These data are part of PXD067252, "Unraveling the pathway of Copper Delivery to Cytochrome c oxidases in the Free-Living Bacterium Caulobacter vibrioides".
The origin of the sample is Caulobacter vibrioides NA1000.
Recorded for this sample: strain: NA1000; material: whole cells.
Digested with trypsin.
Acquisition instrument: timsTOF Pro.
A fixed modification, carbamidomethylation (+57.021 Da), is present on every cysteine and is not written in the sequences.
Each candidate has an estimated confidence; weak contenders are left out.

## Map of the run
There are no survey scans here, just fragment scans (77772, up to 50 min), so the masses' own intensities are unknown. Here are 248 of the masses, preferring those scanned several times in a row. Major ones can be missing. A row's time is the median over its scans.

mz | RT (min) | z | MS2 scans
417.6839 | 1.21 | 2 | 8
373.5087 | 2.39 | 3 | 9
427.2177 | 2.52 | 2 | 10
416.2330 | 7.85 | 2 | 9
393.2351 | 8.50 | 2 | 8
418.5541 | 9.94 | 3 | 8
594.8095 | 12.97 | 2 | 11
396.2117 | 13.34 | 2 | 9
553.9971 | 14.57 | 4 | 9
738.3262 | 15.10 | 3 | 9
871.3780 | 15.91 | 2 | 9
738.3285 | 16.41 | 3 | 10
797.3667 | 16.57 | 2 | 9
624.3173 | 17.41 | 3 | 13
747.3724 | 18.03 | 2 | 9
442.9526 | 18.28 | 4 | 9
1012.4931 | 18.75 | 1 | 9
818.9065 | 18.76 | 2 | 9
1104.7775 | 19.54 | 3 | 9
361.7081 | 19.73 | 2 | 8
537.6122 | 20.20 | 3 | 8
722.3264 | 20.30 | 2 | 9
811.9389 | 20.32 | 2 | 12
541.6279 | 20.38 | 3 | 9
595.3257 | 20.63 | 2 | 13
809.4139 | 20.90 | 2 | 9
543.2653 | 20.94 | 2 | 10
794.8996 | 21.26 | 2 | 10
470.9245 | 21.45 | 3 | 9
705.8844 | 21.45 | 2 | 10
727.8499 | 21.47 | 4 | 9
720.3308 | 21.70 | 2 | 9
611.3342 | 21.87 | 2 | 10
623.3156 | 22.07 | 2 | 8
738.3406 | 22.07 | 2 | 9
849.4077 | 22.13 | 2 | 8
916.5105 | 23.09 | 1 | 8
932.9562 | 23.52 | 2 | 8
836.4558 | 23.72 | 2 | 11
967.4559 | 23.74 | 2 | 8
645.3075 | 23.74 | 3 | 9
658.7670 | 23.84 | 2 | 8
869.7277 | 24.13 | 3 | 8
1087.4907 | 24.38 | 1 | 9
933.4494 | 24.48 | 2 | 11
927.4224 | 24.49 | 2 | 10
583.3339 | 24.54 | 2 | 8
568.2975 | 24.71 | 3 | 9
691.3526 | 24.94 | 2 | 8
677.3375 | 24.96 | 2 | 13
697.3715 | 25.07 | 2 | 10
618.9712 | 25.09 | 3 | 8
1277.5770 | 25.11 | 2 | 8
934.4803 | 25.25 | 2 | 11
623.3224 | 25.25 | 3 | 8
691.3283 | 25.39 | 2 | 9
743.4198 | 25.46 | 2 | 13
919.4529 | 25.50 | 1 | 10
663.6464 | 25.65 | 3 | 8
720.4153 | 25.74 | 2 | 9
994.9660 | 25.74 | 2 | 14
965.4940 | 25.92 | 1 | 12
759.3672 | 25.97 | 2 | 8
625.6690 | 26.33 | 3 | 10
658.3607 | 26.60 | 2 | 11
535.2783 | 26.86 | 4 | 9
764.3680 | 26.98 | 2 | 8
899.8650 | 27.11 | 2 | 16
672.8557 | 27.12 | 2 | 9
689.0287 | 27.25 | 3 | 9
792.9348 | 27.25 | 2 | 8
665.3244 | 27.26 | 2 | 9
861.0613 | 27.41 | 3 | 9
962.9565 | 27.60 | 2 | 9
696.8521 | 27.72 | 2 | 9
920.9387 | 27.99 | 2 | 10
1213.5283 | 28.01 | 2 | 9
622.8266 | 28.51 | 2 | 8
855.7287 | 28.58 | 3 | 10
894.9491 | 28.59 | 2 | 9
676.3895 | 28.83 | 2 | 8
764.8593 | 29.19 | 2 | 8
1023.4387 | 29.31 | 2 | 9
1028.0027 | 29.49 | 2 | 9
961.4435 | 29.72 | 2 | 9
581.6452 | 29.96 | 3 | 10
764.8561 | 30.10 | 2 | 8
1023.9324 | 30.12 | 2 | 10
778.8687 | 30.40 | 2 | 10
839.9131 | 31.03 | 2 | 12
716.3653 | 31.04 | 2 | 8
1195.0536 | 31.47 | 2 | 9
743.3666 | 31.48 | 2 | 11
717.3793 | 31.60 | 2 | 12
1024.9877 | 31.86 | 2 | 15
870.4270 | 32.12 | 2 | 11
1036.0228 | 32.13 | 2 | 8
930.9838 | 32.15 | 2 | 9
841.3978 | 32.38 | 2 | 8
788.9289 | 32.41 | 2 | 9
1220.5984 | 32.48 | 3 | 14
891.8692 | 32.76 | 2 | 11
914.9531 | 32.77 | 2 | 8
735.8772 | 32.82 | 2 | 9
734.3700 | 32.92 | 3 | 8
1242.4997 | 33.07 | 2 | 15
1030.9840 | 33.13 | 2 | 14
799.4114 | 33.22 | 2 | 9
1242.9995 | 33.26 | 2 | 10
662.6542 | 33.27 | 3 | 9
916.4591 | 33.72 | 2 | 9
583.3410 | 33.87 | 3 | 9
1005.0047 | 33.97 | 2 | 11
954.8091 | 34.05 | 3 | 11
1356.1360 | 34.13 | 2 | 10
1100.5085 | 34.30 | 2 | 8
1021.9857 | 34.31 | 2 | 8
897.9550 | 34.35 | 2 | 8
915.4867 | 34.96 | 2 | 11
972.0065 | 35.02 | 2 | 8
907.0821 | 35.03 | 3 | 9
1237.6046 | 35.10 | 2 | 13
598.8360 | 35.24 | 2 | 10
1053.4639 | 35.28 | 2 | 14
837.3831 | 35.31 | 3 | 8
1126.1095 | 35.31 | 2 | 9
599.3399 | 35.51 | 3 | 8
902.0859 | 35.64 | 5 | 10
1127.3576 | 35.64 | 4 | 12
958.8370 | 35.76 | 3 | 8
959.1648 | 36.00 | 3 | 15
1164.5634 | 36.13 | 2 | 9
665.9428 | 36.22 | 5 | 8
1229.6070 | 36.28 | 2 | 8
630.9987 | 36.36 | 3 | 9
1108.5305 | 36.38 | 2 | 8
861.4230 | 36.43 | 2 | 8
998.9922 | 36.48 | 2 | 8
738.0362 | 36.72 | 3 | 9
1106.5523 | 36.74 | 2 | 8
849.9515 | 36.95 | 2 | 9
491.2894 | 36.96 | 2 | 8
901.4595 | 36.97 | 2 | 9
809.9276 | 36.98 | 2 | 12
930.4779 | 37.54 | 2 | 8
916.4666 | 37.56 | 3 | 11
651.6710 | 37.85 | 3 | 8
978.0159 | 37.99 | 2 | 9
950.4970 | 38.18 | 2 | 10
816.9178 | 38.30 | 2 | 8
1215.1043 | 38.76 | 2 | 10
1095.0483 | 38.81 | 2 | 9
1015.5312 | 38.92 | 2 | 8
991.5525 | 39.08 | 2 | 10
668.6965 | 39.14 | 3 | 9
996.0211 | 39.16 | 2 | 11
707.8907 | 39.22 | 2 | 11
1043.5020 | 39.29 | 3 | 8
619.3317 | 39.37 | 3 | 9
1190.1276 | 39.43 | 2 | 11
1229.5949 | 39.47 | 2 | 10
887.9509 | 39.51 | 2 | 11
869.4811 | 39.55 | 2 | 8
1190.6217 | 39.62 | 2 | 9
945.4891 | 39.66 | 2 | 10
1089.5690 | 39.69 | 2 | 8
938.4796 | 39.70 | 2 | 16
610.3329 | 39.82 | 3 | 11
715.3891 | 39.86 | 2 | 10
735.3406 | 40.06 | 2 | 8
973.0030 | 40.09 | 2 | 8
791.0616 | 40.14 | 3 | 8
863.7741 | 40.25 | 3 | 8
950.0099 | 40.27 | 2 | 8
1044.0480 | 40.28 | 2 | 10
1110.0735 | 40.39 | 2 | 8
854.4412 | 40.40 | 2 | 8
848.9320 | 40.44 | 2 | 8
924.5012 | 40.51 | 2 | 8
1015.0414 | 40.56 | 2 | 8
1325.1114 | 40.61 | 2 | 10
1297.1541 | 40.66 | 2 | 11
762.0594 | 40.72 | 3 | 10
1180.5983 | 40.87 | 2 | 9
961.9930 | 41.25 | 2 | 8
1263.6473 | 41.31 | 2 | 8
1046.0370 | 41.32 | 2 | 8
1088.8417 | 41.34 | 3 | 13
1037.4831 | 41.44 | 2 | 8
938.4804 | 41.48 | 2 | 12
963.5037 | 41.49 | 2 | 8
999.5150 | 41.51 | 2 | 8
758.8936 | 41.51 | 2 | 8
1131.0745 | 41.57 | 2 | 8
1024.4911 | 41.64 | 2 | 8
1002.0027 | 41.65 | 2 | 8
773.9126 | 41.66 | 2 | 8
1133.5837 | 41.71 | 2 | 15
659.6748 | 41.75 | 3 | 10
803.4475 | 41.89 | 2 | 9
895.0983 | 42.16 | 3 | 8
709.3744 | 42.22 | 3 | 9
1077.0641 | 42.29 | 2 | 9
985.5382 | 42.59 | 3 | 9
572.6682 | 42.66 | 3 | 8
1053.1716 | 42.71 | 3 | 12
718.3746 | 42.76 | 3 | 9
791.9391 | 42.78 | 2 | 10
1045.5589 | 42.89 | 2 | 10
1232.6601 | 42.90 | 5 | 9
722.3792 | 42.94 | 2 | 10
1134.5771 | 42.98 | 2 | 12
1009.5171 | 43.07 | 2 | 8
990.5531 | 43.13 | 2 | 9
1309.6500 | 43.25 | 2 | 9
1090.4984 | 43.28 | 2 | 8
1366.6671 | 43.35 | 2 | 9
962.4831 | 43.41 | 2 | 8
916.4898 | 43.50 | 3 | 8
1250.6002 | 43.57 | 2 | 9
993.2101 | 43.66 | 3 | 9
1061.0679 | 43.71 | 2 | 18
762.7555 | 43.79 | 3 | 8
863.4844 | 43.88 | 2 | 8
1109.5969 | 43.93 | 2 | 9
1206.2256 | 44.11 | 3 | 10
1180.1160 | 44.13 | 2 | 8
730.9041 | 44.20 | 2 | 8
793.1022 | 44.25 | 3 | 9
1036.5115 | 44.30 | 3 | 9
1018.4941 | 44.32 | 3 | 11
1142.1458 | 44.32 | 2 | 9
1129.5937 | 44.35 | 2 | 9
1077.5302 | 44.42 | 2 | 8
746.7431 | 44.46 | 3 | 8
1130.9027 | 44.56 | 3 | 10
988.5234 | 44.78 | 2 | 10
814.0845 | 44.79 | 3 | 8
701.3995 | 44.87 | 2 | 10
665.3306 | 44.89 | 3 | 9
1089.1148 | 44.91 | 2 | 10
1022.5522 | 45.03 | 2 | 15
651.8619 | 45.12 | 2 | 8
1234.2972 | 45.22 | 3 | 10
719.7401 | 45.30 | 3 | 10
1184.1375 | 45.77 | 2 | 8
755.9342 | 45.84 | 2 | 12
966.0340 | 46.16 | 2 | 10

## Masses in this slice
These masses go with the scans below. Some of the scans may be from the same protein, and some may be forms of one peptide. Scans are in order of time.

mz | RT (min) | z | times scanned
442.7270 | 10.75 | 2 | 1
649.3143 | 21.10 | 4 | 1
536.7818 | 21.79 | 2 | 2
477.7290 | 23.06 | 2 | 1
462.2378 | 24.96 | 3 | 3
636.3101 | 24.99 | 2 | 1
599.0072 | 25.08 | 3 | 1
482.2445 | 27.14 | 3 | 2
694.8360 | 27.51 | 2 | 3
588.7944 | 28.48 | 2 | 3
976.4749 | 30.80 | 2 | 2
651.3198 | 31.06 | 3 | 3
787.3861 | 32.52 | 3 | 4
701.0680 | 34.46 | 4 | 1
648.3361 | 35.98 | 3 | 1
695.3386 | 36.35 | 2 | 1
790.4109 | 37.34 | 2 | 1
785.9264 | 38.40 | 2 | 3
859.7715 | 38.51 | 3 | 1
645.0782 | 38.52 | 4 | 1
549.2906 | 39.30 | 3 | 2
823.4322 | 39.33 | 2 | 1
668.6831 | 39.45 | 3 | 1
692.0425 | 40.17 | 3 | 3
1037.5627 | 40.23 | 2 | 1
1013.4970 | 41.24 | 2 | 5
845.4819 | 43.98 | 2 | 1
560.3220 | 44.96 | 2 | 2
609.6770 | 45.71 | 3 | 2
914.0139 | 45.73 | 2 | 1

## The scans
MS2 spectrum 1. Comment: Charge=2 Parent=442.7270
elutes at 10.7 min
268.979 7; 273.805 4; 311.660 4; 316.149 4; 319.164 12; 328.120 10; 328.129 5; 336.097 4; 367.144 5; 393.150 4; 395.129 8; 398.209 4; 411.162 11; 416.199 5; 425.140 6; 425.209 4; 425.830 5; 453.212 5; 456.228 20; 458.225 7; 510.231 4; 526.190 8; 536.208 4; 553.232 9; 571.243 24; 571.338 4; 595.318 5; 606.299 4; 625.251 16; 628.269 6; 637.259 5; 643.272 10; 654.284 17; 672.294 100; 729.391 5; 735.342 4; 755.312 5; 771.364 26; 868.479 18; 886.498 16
What each peak is: 316.149: int(VTD); 319.164: y3; 411.162: int(TDHG); 425.140: int(DHGD); 453.212: int(VTDH); 456.228: y4; 553.232: y5-H2O; 571.243: y5; 654.284: y6-H2O; 672.294: y6; 771.364: y7
Shortlist: {"LVTDHGDK": "99%"}
Protein: ATP-dependent nuclease subunit B AddB (addB, A0A0H3CC48)

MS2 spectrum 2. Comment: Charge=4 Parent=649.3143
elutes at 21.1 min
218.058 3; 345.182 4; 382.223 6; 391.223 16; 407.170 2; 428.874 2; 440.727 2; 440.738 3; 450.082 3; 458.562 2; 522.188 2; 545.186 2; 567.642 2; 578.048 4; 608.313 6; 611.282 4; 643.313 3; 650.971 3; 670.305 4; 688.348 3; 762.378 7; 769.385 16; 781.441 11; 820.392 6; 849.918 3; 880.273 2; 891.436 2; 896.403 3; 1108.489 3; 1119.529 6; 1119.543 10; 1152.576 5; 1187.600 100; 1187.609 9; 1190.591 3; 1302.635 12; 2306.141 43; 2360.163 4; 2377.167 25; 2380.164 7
What each peak is: 218.058: b2; 345.182: y9+++; 391.223: y7++; 407.170: int(DPGH); 458.562: y13+++; 608.313: int(PQRPE); 611.282: b11++; 643.313: y12-NH3++; 670.305: b6; 769.385: y21+++; 781.441: y7; 849.918: y16++; 896.403: b8; 1108.489: b10; 1187.600: y11; 1302.635: y12; 2306.141: y21; 2360.163: y22-NH3; 2377.167: y22
Shortlist: {"GCAPQRPEPDLADPGHDPQRPAGR": "90%"}
Protein: Holdfast synthesis protein HfsA (hfsA, A0A0H3CCB5)

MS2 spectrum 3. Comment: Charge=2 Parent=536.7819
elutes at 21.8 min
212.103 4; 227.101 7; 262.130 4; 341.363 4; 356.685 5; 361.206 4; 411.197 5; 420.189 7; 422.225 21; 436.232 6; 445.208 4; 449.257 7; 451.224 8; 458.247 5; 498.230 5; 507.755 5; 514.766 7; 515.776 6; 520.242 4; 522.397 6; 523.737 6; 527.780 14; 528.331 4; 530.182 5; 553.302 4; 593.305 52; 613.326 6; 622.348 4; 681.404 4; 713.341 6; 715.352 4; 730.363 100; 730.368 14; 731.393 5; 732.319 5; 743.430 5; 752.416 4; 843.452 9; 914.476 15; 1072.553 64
What each peak is: 212.103: b3-H2O; 356.685: y6-H2O++; 422.225: y7++; 451.224: y3; 527.780: p-H2O++; 593.305: y5; 713.341: y6-NH3; 730.363: y6; 843.452: y7; 914.476: y8; 1072.553: p
Shortlist: {"GTAIHAAFER": "99%"}
Protein: ATP-dependent nuclease subunit B AddB (addB, A0A0H3CC48)

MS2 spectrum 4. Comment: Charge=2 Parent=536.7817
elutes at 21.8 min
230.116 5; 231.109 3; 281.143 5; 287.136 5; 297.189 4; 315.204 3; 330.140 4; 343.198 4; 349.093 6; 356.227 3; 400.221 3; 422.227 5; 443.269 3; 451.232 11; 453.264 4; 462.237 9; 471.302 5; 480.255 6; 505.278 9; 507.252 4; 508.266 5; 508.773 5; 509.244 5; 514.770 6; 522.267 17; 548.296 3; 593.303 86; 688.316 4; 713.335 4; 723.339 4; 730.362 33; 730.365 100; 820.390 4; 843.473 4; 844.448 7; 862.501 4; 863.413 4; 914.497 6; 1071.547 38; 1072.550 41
The same precursor as scan 3 and at about the same time. Recurring here: that scan's y3, y5, y6 and y7++.
What each peak is: 230.116: b3; 287.136: y2-NH3; 315.204: a4; 343.198: b4; 422.227: y7++; 451.232: y3; 480.255: b5; 508.266: y9++; 522.267: y4; 593.303: y5; 713.335: y6-NH3; 730.362: y6; 1072.550: p
Shortlist: {"GTAIHAAFER": "99%"}
Protein: ATP-dependent nuclease subunit B AddB (addB, A0A0H3CC48)

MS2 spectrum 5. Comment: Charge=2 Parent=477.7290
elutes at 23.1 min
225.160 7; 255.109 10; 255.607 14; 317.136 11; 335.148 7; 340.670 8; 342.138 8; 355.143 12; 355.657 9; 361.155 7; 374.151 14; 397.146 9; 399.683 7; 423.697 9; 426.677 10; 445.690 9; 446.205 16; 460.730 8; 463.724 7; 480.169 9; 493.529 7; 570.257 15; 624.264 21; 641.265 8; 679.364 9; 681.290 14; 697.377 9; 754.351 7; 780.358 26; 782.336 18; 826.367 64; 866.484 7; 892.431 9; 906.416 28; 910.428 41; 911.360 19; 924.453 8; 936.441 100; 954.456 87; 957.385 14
What each peak is: no assignments
Shortlist: unassigned

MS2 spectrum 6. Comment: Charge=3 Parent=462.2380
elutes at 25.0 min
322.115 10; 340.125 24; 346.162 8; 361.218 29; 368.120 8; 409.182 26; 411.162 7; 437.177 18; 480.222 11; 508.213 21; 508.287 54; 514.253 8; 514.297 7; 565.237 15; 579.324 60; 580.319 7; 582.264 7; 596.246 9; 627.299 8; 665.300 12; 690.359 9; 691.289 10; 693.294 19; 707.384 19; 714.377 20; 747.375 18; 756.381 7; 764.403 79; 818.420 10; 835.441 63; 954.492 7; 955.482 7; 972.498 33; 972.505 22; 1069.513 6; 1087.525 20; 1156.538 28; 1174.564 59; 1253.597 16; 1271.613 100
What each peak is: 322.115: int(SDH-H2O); 340.125: int(SDH); 361.218: y3; 411.162: int(SDHA); 437.177: int(PSDH); 508.213: int(PSDHA); 508.287: y4; 565.237: int(PSDHAG); 579.324: y5; 627.299: y12-H2O++; 690.359: y6-NH3; 707.384: y6; 747.375: y7-NH3; 764.403: y7; 818.420: y8-NH3; 835.441: y8; 954.492: y9-H2O; 955.482: y9-NH3; 972.498: y9; 1069.513: y10-H2O; 1087.525: y10; 1156.538: y11-H2O; 1174.564: y11; 1253.597: y12-H2O; 1271.613: y12
Shortlist: {"LPSDHAGQAFSVR": "99%"}
Protein: Multifunctional fusion protein (ribA, A0A0H3C6U2)

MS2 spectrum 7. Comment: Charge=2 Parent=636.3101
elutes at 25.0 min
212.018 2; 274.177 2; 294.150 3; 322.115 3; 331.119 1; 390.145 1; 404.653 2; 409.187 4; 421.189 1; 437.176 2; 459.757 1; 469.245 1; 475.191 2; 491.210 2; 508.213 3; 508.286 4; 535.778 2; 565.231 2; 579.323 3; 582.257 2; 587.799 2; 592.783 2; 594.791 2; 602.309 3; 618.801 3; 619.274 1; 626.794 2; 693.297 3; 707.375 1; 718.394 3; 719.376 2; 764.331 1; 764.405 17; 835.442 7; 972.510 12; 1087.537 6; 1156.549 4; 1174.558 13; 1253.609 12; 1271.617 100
Relative to scan 6, the neutral mass is about 113.09 Da lighter. Shared peaks include scan 6's y4, y5, y6, y7, y8, y9, y10 and y11.
What each peak is: 437.176: b4; 491.210: b10-NH3++; 508.213: b5; 508.286: y4; 565.231: b6; 579.323: y5; 693.297: b7; 707.375: y6; 764.331: b8; 764.405: y7; 835.442: y8; 972.510: y9; 1087.537: y10; 1156.549: y11-H2O; 1174.558: y11; 1271.617: p
Shortlist: {"PSDHAGQAFSVR": "99%"}
Protein: Multifunctional fusion protein (ribA, A0A0H3C6U2)

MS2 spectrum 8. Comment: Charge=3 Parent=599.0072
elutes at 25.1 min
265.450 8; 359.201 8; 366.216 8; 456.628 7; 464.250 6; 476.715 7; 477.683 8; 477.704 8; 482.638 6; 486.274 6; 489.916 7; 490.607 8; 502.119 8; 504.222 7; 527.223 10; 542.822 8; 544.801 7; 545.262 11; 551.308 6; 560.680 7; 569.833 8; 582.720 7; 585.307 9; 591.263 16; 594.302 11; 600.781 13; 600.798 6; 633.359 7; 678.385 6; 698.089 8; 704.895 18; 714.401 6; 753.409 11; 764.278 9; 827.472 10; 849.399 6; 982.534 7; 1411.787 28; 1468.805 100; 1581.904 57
What each peak is: 366.216: b5-H2O; 486.274: y9++; 542.822: y10++; 569.833: y11-NH3++; 633.359: y12-H2O++; 1411.787: y14; 1468.805: y15; 1581.904: y16
Shortlist: {"AAALGGAQALGAGRGELRR": "45%", "AAAIGGAQALGAGRGELRR": "45%"}
Protein: N-formimino-L-glutamate deiminase (CCNA_01012, A0A0H3C6Y1)

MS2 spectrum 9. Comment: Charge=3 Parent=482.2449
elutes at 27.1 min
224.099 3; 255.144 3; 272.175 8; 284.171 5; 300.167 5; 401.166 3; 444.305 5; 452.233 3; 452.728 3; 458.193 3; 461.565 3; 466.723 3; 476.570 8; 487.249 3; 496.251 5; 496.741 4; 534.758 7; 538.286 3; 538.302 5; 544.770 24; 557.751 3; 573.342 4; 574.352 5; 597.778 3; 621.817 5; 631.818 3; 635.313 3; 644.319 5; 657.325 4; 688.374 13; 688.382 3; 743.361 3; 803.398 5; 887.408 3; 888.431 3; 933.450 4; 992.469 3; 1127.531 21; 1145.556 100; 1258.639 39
What each peak is: 272.175: a2; 300.167: b2; 401.166: int(PSTD); 444.305: y3; 452.728: y7++; 476.570: p-NH3+++; 544.770: y9++; 573.342: y4; 688.374: y5; 803.398: y6; 1145.556: y10; 1258.639: y11
Shortlist: {"WIGPSTDDEIRR": "99%"}
Protein: Ferrochelatase (hemH, B8GW40)

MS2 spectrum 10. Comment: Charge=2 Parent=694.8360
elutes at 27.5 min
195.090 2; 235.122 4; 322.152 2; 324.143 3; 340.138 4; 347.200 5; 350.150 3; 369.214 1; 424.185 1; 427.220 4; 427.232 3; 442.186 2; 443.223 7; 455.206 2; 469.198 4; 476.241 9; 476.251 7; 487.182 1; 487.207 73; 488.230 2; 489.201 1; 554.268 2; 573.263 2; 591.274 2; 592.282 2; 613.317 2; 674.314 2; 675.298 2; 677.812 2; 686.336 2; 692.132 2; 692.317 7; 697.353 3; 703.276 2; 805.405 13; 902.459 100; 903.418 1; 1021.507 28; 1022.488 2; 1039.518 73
What each peak is: 322.152: a2; 324.143: int(WH); 347.200: y3; 350.150: b2; 427.220: int(PLTD); 443.223: y8-NH3++; 469.198: b3-H2O; 476.251: y4; 487.207: b3; 573.263: y5-H2O; 591.274: y5; 674.314: y6-H2O; 675.298: y6-NH3; 692.317: y6; 697.353: b5; 805.405: y7; 902.459: y8; 1021.507: y9-H2O; 1022.488: y9-NH3; 1039.518: y9
Shortlist: {"YWHPLTDETAR": "99%"}
Protein: Ferrochelatase (hemH, B8GW40)

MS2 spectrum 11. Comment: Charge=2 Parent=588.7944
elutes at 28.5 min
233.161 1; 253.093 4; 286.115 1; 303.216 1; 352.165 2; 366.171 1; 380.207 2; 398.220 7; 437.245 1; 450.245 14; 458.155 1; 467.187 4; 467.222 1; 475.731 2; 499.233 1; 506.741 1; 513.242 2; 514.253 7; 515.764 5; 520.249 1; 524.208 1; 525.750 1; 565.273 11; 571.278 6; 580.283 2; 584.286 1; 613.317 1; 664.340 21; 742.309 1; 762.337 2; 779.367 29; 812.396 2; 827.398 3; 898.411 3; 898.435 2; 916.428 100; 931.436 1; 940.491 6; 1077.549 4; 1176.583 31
What each peak is: 253.093: int(HD); 380.207: b3-H2O; 398.220: b3; 450.245: y4; 467.187: int(HDVD); 506.741: y9-NH3++; 513.242: b4; 565.273: y5; 580.283: p-NH3++; 664.340: y6; 762.337: y7-NH3; 779.367: y7; 898.411: y8-H2O; 916.428: y8; 931.436: b8; 1176.583: p
Shortlist: {"FIHDVDGFAR": "99%"}
Protein: N-formimino-L-glutamate deiminase (CCNA_01012, A0A0H3C6Y1)

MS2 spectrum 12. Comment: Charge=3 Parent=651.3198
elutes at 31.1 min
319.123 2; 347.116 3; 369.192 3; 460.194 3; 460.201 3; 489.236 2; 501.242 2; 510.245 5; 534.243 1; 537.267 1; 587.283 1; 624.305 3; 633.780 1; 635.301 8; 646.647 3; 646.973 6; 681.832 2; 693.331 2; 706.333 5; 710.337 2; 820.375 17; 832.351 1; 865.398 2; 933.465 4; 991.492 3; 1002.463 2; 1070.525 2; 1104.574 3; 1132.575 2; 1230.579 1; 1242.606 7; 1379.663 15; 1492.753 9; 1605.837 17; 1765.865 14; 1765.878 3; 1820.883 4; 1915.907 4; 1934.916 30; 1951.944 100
What each peak is: 319.123: a2; 347.116: b2; 460.201: b3; 501.242: b8-H2O++; 510.245: b8++; 534.243: y4; 635.301: y5; 681.832: y12-NH3++; 706.333: y6; 710.337: b5; 820.375: y7; 933.465: y8; 1070.525: y9; 1104.574: a9; 1132.575: b9; 1242.606: y11; 1379.663: y12; 1492.753: y13; 1605.837: y14; 1765.865: y15; 1951.944: p
Shortlist: {"WCLIHATHINATETER": "99%"}
Protein: N-formimino-L-glutamate deiminase (CCNA_01012, A0A0H3C6Y1)

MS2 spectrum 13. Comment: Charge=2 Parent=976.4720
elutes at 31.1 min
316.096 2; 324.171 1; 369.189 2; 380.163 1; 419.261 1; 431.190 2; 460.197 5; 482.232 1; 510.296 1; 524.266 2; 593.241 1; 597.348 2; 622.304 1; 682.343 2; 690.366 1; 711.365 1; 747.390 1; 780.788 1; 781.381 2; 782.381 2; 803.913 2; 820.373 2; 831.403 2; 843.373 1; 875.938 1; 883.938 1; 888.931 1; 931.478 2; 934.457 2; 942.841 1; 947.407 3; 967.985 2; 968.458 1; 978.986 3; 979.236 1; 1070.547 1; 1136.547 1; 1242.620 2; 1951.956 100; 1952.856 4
The same neutral mass as scan 12, in a different charge state and at about the same time. Recurring here: scan 12's b3, y7 and y11.
What each peak is: 460.197: b3; 781.381: b6; 782.381: b6 isotope; 820.373: y7; 1242.620: y11; 1951.956: p
Shortlist: {"WCLIHATHINATETER": "90%"}
Protein: N-formimino-L-glutamate deiminase (CCNA_01012, A0A0H3C6Y1)

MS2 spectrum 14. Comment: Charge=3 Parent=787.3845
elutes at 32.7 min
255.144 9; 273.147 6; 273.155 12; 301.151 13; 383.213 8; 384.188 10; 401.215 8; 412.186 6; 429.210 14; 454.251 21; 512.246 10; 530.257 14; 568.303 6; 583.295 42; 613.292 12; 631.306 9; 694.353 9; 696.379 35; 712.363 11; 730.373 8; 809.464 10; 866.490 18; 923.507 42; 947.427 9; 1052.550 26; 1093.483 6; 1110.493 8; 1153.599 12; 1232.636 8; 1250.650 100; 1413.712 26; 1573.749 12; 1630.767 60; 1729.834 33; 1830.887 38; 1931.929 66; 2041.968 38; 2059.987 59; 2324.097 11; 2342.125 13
What each peak is: 273.155: a4; 301.151: b4; 383.213: y3; 401.215: a5; 412.186: b5-NH3; 429.210: b5; 454.251: y4; 512.246: b6-H2O; 530.257: b6; 583.295: y5; 613.292: b7-H2O; 631.306: b7; 696.379: y6; 712.363: b8-H2O; 730.373: b8; 809.464: y7; 866.490: y8; 923.507: y9; 947.427: b10; 1052.550: y10; 1110.493: b11; 1153.599: y11; 1232.636: y12-H2O; 1250.650: y12; 1413.712: y13; 1573.749: y14; 1630.767: y15; 1729.834: y16; 1830.887: y17; 1931.929: y18; 2041.968: y19-H2O; 2059.987: y19
Shortlist: {"GSGVQTTVGCYPTEGGLIEAHAR": "99%"}
Protein: Ferrochelatase (hemH, B8GW40)

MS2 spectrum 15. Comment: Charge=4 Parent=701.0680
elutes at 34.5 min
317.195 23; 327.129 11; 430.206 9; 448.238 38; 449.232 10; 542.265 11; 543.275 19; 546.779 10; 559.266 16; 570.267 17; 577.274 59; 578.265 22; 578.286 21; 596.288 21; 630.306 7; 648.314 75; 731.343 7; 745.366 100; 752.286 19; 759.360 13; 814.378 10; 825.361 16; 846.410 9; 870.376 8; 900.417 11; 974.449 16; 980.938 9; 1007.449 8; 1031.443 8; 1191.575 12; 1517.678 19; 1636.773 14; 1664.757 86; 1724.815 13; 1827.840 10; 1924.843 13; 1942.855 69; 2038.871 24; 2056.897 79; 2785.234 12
What each peak is: 317.195: y3; 327.129: int(DNP); 430.206: y8++; 448.238: y4; 559.266: y5-H2O; 570.267: b5; 577.274: y5; 596.288: b10++; 630.306: y6-H2O; 648.314: y6; 745.366: y7; 759.360: b14++; 846.410: b7; 974.449: y9; 1191.575: b10; 1517.678: b14; 1636.773: a15; 1664.757: b15; 1827.840: b16; 1924.843: b17-H2O; 1942.855: b17; 2038.871: b18-H2O; 2056.897: b18
Shortlist: {"VGEFHYLHHAPDGGFYDNPAEMAAR": "99%"}
Protein: N-formimino-L-glutamate deiminase (CCNA_01012, A0A0H3C6Y1)

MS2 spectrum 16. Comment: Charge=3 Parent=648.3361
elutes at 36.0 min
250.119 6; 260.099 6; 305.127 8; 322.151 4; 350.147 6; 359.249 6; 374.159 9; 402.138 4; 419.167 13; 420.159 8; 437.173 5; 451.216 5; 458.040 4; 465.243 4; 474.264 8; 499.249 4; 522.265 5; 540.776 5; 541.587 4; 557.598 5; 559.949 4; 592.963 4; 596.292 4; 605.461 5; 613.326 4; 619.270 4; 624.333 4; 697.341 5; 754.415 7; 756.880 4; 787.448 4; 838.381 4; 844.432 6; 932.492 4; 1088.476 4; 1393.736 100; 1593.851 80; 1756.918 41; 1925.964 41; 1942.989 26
What each peak is: 322.151: a2; 350.147: b2; 419.167: b3-H2O; 474.264: y4; 613.326: y10++; 932.492: y8; 1393.736: y12; 1593.851: y14; 1756.918: y15; 1942.989: p
Shortlist: {"WYSIPAHRPFVDDLAR": "90%"}
Protein: ATP-dependent nuclease subunit B AddB (addB, A0A0H3CC48)

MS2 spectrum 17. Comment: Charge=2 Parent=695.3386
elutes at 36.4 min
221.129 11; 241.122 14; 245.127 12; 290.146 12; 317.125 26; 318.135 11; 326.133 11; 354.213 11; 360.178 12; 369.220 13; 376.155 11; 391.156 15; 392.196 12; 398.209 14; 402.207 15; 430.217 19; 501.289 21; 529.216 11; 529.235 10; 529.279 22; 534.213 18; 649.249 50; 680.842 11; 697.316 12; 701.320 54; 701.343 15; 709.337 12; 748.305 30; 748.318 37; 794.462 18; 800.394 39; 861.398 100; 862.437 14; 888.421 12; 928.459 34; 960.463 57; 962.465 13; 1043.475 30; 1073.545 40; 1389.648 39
What each peak is: 290.146: y2; 317.125: b4; 430.217: b5; 501.289: a6; 529.279: b6; 534.213: y4; 649.249: y5; 748.305: y6; 861.398: y7; 960.463: y8; 1073.545: y9
Shortlist: {"AGGMIVLVDDEDR": "99%"}
Protein: Multifunctional fusion protein (ribA, A0A0H3C6U2)

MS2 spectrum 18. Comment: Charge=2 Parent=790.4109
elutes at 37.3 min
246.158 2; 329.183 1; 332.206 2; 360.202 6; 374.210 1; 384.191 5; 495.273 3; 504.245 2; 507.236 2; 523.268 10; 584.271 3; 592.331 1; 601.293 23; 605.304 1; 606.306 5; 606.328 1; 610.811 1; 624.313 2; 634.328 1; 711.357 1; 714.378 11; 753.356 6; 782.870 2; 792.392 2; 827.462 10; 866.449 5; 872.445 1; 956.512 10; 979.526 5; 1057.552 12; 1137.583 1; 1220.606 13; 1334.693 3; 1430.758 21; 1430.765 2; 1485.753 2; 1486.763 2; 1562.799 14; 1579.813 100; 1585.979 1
What each peak is: no assignments
Shortlist: not identified

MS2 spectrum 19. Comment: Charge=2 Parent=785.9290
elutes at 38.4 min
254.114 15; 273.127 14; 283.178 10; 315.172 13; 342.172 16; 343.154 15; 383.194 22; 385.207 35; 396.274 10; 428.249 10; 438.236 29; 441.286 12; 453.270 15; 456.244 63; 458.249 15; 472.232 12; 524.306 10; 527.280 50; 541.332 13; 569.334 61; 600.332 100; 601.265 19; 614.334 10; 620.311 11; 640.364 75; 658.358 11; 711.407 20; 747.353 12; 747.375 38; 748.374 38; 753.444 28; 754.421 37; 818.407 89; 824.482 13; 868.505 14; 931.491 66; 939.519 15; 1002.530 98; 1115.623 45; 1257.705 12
What each peak is: 383.194: int(PGVE); 385.207: b4; 428.249: y4-H2O; 438.236: b5-H2O; 456.244: b5; 541.332: a6; 569.334: b6; 600.332: y6; 640.364: b7; 747.375: y7; 753.444: b8; 818.407: y8; 824.482: b9; 931.491: y9; 1002.530: y10; 1115.623: y11; 1257.705: y13
Shortlist: {"ALEAALALAM[+15.9949]PGVEAK": "99%"}
Protein: Ferrochelatase (hemH, B8GW40)

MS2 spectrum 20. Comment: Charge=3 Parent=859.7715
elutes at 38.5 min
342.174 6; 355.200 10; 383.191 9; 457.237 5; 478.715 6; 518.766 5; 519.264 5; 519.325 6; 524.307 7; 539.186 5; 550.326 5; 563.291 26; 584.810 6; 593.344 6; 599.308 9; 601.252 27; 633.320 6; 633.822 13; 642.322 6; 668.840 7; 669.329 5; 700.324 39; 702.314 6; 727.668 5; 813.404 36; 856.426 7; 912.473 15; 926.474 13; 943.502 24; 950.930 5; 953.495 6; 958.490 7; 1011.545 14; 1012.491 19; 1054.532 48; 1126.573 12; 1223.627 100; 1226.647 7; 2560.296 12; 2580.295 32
What each peak is: 383.191: int(APDV); 518.766: b10-H2O++; 519.264: b10-NH3++; 524.307: int(PDVVL); 563.291: b11++; 593.344: b6; 601.252: y4; 633.320: b13-H2O++; 642.322: b13++; 668.840: b14-H2O++; 669.329: b14-NH3++; 700.324: y5; 813.404: y6; 912.473: y7; 926.474: b9; 1011.545: y8; 1054.532: b10; 1126.573: y9; 1223.627: y10
Shortlist: {"IGLTAHDFAQAASAPDVVLVHCER": "99%"}
Protein: ATP-dependent nuclease subunit B AddB (addB, A0A0H3CC48)

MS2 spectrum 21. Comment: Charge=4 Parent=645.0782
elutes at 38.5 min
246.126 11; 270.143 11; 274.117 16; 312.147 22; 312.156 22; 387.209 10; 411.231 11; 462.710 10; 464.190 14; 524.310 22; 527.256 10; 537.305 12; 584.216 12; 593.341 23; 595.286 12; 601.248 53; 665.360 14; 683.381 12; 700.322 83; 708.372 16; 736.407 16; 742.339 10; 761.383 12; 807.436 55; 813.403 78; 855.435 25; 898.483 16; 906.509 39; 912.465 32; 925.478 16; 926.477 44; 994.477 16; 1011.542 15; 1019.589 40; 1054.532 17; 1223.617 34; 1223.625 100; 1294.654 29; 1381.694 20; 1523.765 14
The same neutral mass as scan 20, at another charge and at about the same time. Recurring here: scan 20's b9, b10, y4, y5, y6, y7, y8 and y10.
What each peak is: 312.156: int(PDV); 464.190: y3; 524.310: int(PDVVL); 584.216: y4-NH3; 593.341: b6; 601.248: y4; 700.322: y5; 708.372: b7; 813.403: y6; 855.435: b8; 898.483: a9; 912.465: y7; 926.477: b9; 1011.542: y8; 1054.532: b10; 1223.617: y10; 1294.654: y11; 1381.694: y12; 1523.765: y14
Shortlist: {"IGLTAHDFAQAASAPDVVLVHCER": "99%"}
Protein: ATP-dependent nuclease subunit B AddB (addB, A0A0H3CC48)

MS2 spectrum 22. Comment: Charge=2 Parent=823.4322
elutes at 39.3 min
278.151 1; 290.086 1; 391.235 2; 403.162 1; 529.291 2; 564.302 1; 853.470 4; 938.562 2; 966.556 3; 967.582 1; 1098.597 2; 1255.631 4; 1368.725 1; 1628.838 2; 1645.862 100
What each peak is: 278.151: y2; 391.235: y3; 529.291: b5; 853.470: b9; 938.562: a10; 966.556: b10; 1255.631: b12; 1368.725: b13; 1645.862: p
Shortlist: {"MAGLRPAGVICEIMK": "90%"}
Protein: Multifunctional fusion protein (ribA, A0A0H3C6U2)

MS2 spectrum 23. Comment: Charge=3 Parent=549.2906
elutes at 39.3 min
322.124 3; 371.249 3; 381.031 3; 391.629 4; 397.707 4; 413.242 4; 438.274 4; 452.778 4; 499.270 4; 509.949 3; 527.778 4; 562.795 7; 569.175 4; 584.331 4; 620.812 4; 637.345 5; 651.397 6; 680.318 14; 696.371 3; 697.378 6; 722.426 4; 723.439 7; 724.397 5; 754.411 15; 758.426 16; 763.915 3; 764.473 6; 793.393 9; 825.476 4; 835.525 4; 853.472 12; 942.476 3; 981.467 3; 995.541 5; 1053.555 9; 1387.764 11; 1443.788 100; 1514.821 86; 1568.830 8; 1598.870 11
What each peak is: 438.274: int(PAGVI); 637.345: y11++; 680.318: y5; 697.378: b7; 754.411: b8; 793.393: y6; 825.476: a9; 853.472: b9; 1443.788: y13; 1514.821: y14
Shortlist: {"MAGLRPAGVICEIMK": "99%"}
Protein: Multifunctional fusion protein (ribA, A0A0H3C6U2)

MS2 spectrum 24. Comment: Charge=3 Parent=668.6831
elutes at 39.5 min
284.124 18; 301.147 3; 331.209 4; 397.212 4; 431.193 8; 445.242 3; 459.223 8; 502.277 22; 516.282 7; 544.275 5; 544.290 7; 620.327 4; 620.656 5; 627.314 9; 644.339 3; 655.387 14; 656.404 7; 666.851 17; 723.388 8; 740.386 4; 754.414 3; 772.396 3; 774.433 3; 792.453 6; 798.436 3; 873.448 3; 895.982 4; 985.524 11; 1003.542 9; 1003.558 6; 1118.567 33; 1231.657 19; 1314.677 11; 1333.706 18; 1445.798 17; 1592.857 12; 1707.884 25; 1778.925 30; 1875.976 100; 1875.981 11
What each peak is: 284.124: int(PAD); 331.209: y3; 431.193: int(PADF); 445.242: y8-NH3++; 502.277: y9++; 544.275: int(PADFL); 655.387: y6; 666.851: y12++; 723.388: y13++; 792.453: y7; 1003.542: y9; 1118.567: y10; 1231.657: y11; 1314.677: y12-H2O; 1445.798: y13; 1592.857: y14; 1707.884: y15; 1778.925: y16; 1875.976: y17
Shortlist: {"GAPADFLTLDPNHPNLVGR": "99%"}
Protein: N-formimino-L-glutamate deiminase (CCNA_01012, A0A0H3C6Y1)

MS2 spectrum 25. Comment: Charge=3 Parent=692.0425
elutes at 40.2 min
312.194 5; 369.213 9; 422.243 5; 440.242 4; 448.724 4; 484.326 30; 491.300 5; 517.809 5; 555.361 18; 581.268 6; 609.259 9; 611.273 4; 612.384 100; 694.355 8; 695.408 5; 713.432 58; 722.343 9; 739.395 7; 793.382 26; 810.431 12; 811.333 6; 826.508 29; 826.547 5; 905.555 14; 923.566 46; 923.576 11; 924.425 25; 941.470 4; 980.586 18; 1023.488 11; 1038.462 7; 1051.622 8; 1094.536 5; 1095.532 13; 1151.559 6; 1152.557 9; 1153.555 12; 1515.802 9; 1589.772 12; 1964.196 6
What each peak is: 369.213: int(GPLT); 484.326: y4; 517.809: y11-NH3++; 555.361: y5; 581.268: a6; 609.259: b6; 612.384: y6; 694.355: a7; 695.408: y7-H2O; 713.432: y7; 722.343: b7; 793.382: b8; 826.508: y8; 905.555: y9-H2O; 923.566: y9; 924.425: b9; 980.586: y10; 1023.488: b10; 1051.622: y11; 1094.536: b11; 1151.559: b12
Shortlist: {"IDGGEHLAMVAGPLTGAPLVR": "99%"}
Protein: Multifunctional fusion protein (ribA, A0A0H3C6U2)

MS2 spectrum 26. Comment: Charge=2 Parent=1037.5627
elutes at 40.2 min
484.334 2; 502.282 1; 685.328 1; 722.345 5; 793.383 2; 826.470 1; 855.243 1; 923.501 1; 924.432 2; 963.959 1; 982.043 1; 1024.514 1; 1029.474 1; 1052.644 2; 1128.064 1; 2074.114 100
Same neutral mass as scan 25, in a different charge state and at about the same time. Shared peaks include scan 25's b7, b8 and b9.
What each peak is: 722.345: b7; 793.383: b8; 923.501: y19++; 924.432: b9; 2074.114: p
Shortlist: {"IDGGEHLAMVAGPLTGAPLVR": "90%"}
Protein: Multifunctional fusion protein (ribA, A0A0H3C6U2)

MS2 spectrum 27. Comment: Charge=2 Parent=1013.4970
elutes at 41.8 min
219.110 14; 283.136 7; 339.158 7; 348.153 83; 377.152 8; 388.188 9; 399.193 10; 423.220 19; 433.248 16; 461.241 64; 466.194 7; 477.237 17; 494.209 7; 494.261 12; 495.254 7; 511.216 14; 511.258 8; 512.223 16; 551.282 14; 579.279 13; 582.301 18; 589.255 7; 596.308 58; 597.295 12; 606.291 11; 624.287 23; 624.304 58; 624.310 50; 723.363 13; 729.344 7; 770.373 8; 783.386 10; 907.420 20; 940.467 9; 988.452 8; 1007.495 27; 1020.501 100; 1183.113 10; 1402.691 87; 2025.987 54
What each peak is: 219.110: b2; 348.153: b3; 423.220: y3; 433.248: a4; 461.241: b4; 477.237: y4-NH3; 494.261: y4; 551.282: y11-H2O++; 596.308: a5; 606.291: b5-H2O; 624.304: b5; 723.363: y7; 783.386: y15++; 907.420: b8; 1020.501: y10; 1402.691: y14; 2025.987: p
Shortlist: {"FAELYPDAVPAEAASAFEK": "99%"}
Protein: ATP-dependent nuclease subunit B AddB (addB, A0A0H3CC48)

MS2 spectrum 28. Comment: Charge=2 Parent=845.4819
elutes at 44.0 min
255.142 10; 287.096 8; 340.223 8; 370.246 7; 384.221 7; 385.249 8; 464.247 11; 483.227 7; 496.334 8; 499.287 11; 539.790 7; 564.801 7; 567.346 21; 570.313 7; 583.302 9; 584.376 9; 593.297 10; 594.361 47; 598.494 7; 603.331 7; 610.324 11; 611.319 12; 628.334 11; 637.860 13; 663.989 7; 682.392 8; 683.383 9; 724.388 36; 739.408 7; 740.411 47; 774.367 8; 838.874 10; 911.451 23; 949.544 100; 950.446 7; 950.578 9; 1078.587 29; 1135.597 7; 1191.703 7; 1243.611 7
What each peak is: 255.142: y2-NH3; 385.249: y3; 499.287: b5; 539.790: y10++; 594.361: b6-H2O; 637.860: y12-H2O++; 682.392: y6; 724.388: b7-NH3; 739.408: y7; 949.544: y9; 1078.587: y10
Shortlist: {"GLLNTLEPLGPEALPR": "90%"}
Protein: ATP-dependent nuclease subunit B AddB (addB, A0A0H3CC48)

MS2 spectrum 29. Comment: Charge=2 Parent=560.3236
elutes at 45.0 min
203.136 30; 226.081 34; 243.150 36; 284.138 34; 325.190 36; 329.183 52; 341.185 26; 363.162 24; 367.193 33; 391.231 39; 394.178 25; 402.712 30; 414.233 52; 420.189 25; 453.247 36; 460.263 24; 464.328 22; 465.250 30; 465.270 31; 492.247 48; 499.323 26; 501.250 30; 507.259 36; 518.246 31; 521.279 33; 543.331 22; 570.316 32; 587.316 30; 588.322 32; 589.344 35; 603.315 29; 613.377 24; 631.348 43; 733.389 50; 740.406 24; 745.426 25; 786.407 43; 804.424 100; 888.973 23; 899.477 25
What each peak is: 203.136: y2; 329.183: int(VQT); 414.233: int(TLQA); 492.247: b4; 587.316: b5-H2O; 733.389: b6; 786.407: b7-H2O; 804.424: b7
Shortlist: {"YVQTLQALLA": "90%"}
Protein: N-formimino-L-glutamate deiminase (CCNA_01012, A0A0H3C6Y1)

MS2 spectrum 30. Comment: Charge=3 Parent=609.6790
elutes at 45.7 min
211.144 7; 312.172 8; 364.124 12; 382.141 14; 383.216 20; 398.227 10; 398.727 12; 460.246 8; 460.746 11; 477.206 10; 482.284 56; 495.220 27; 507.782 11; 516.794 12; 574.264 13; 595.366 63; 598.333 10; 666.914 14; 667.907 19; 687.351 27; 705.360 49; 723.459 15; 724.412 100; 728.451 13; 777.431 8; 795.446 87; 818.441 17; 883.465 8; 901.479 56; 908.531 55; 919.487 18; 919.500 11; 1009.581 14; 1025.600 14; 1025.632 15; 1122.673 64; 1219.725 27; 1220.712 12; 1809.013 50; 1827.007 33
What each peak is: 211.144: int(LP); 312.172: y2; 364.124: b3-H2O; 382.141: b3; 383.216: y3; 398.227: y7++; 460.246: b8++; 477.206: b4-H2O; 482.284: y4; 495.220: b4; 507.782: b9-H2O++; 516.794: b9++; 574.264: b5-H2O; 595.366: y5; 666.914: y12++; 687.351: b6-H2O; 705.360: b6; 723.459: y13++; 724.412: y6; 777.431: y7-H2O; 795.446: y7; 818.441: b7; 901.479: b8-H2O; 908.531: y8; 919.487: b8; 1009.581: y9; 1122.673: y10; 1827.007: p
Shortlist: {"EHDLPLLTIAELVAHR": "99%"}
Protein: Multifunctional fusion protein (ribA, A0A0H3C6U2)

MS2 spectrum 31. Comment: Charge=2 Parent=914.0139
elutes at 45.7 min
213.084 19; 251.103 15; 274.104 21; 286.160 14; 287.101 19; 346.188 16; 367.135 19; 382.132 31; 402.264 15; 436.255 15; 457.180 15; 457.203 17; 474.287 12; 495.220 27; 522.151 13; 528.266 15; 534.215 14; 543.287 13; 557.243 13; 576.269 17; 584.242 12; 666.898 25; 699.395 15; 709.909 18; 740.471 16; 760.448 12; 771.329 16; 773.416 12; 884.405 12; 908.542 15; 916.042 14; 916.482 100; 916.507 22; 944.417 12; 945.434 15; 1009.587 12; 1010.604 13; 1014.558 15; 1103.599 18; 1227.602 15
The same neutral mass as scan 30, at another charge and at about the same time. Recurring here: that scan's b3, b4, y8, y9 and y12++.
What each peak is: 382.132: b3; 495.220: b4; 666.898: y12++; 908.542: y8; 1009.587: y9; 1014.558: b9-H2O; 1103.599: b10
Shortlist: {"EHDLPLLTIAELVAHR": "90%"}
Protein: Multifunctional fusion protein (ribA, A0A0H3C6U2)

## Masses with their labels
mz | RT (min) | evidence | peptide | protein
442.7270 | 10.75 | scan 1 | LVTDHGDK | addB
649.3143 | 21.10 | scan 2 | GCAPQRPEPDLADPGHDPQRPAGR | hfsA
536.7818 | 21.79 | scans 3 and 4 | GTAIHAAFER | addB
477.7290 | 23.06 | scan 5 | unlabelled | -
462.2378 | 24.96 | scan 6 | LPSDHAGQAFSVR | ribA
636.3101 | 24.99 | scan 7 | PSDHAGQAFSVR | ribA
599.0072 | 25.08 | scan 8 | AAALGGAQALGAGRGELRR (I or L uncertain) | N-formimino-L-glutamate deiminase (A0A0H3C6Y1)
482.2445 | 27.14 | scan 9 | WIGPSTDDEIRR | hemH
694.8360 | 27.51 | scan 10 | YWHPLTDETAR | hemH
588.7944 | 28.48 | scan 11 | FIHDVDGFAR | N-formimino-L-glutamate deiminase (A0A0H3C6Y1)
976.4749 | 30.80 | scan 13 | WCLIHATHINATETER | N-formimino-L-glutamate deiminase (A0A0H3C6Y1)
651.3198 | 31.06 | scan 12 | WCLIHATHINATETER | N-formimino-L-glutamate deiminase (A0A0H3C6Y1)
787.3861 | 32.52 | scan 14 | GSGVQTTVGCYPTEGGLIEAHAR | hemH
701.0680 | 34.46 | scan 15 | VGEFHYLHHAPDGGFYDNPAEMAAR | N-formimino-L-glutamate deiminase (A0A0H3C6Y1)
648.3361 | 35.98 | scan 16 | WYSIPAHRPFVDDLAR | addB
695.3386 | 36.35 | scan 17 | AGGMIVLVDDEDR | ribA
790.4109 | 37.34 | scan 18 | unlabelled | -
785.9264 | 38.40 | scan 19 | ALEAALALAM[+15.9949]PGVEAK | hemH
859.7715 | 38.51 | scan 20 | IGLTAHDFAQAASAPDVVLVHCER | addB
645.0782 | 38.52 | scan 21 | IGLTAHDFAQAASAPDVVLVHCER | addB
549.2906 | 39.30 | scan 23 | MAGLRPAGVICEIMK | ribA
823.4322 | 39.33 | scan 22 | MAGLRPAGVICEIMK | ribA
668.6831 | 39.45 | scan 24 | GAPADFLTLDPNHPNLVGR | N-formimino-L-glutamate deiminase (A0A0H3C6Y1)
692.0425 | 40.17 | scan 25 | IDGGEHLAMVAGPLTGAPLVR | ribA
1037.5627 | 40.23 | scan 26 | IDGGEHLAMVAGPLTGAPLVR | ribA
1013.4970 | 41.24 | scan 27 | FAELYPDAVPAEAASAFEK | addB
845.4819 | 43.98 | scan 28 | GLLNTLEPLGPEALPR | addB
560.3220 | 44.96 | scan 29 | YVQTLQALLA | N-formimino-L-glutamate deiminase (A0A0H3C6Y1)
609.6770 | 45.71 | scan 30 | EHDLPLLTIAELVAHR | ribA
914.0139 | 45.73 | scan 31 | EHDLPLLTIAELVAHR | ribA

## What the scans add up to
- Scans 1, 3, 4, 16, 20, 21, 27 and 28: 6 peptides of ATP-dependent nuclease subunit B AddB (addB, A0A0H3CC48). These scans cover residues 15-46, 116-123, 633-656 and 759-787 of its 996 residues.
- Scans 6, 7, 17, 22, 23, 25, 26, 30 and 31: 6 peptides of Multifunctional fusion protein (ribA, A0A0H3C6U2). These scans cover residues 13-25, 151-165, 182-197, 212-224 and 230-250 of its 400 residues.
- Scans 8, 11, 12, 13, 15, 24 and 29: 6 peptides of N-formimino-L-glutamate deiminase (CCNA_01012, A0A0H3C6Y1). These scans cover residues 124-148, 184-193, 273-288, 371-408 and 450-459 of its 459 residues.
- Scans 9, 10, 14 and 19: 4 peptides of Ferrochelatase (hemH, B8GW40). These scans cover residues 80-95, 102-112, 149-171 and 240-251 of its 347 residues.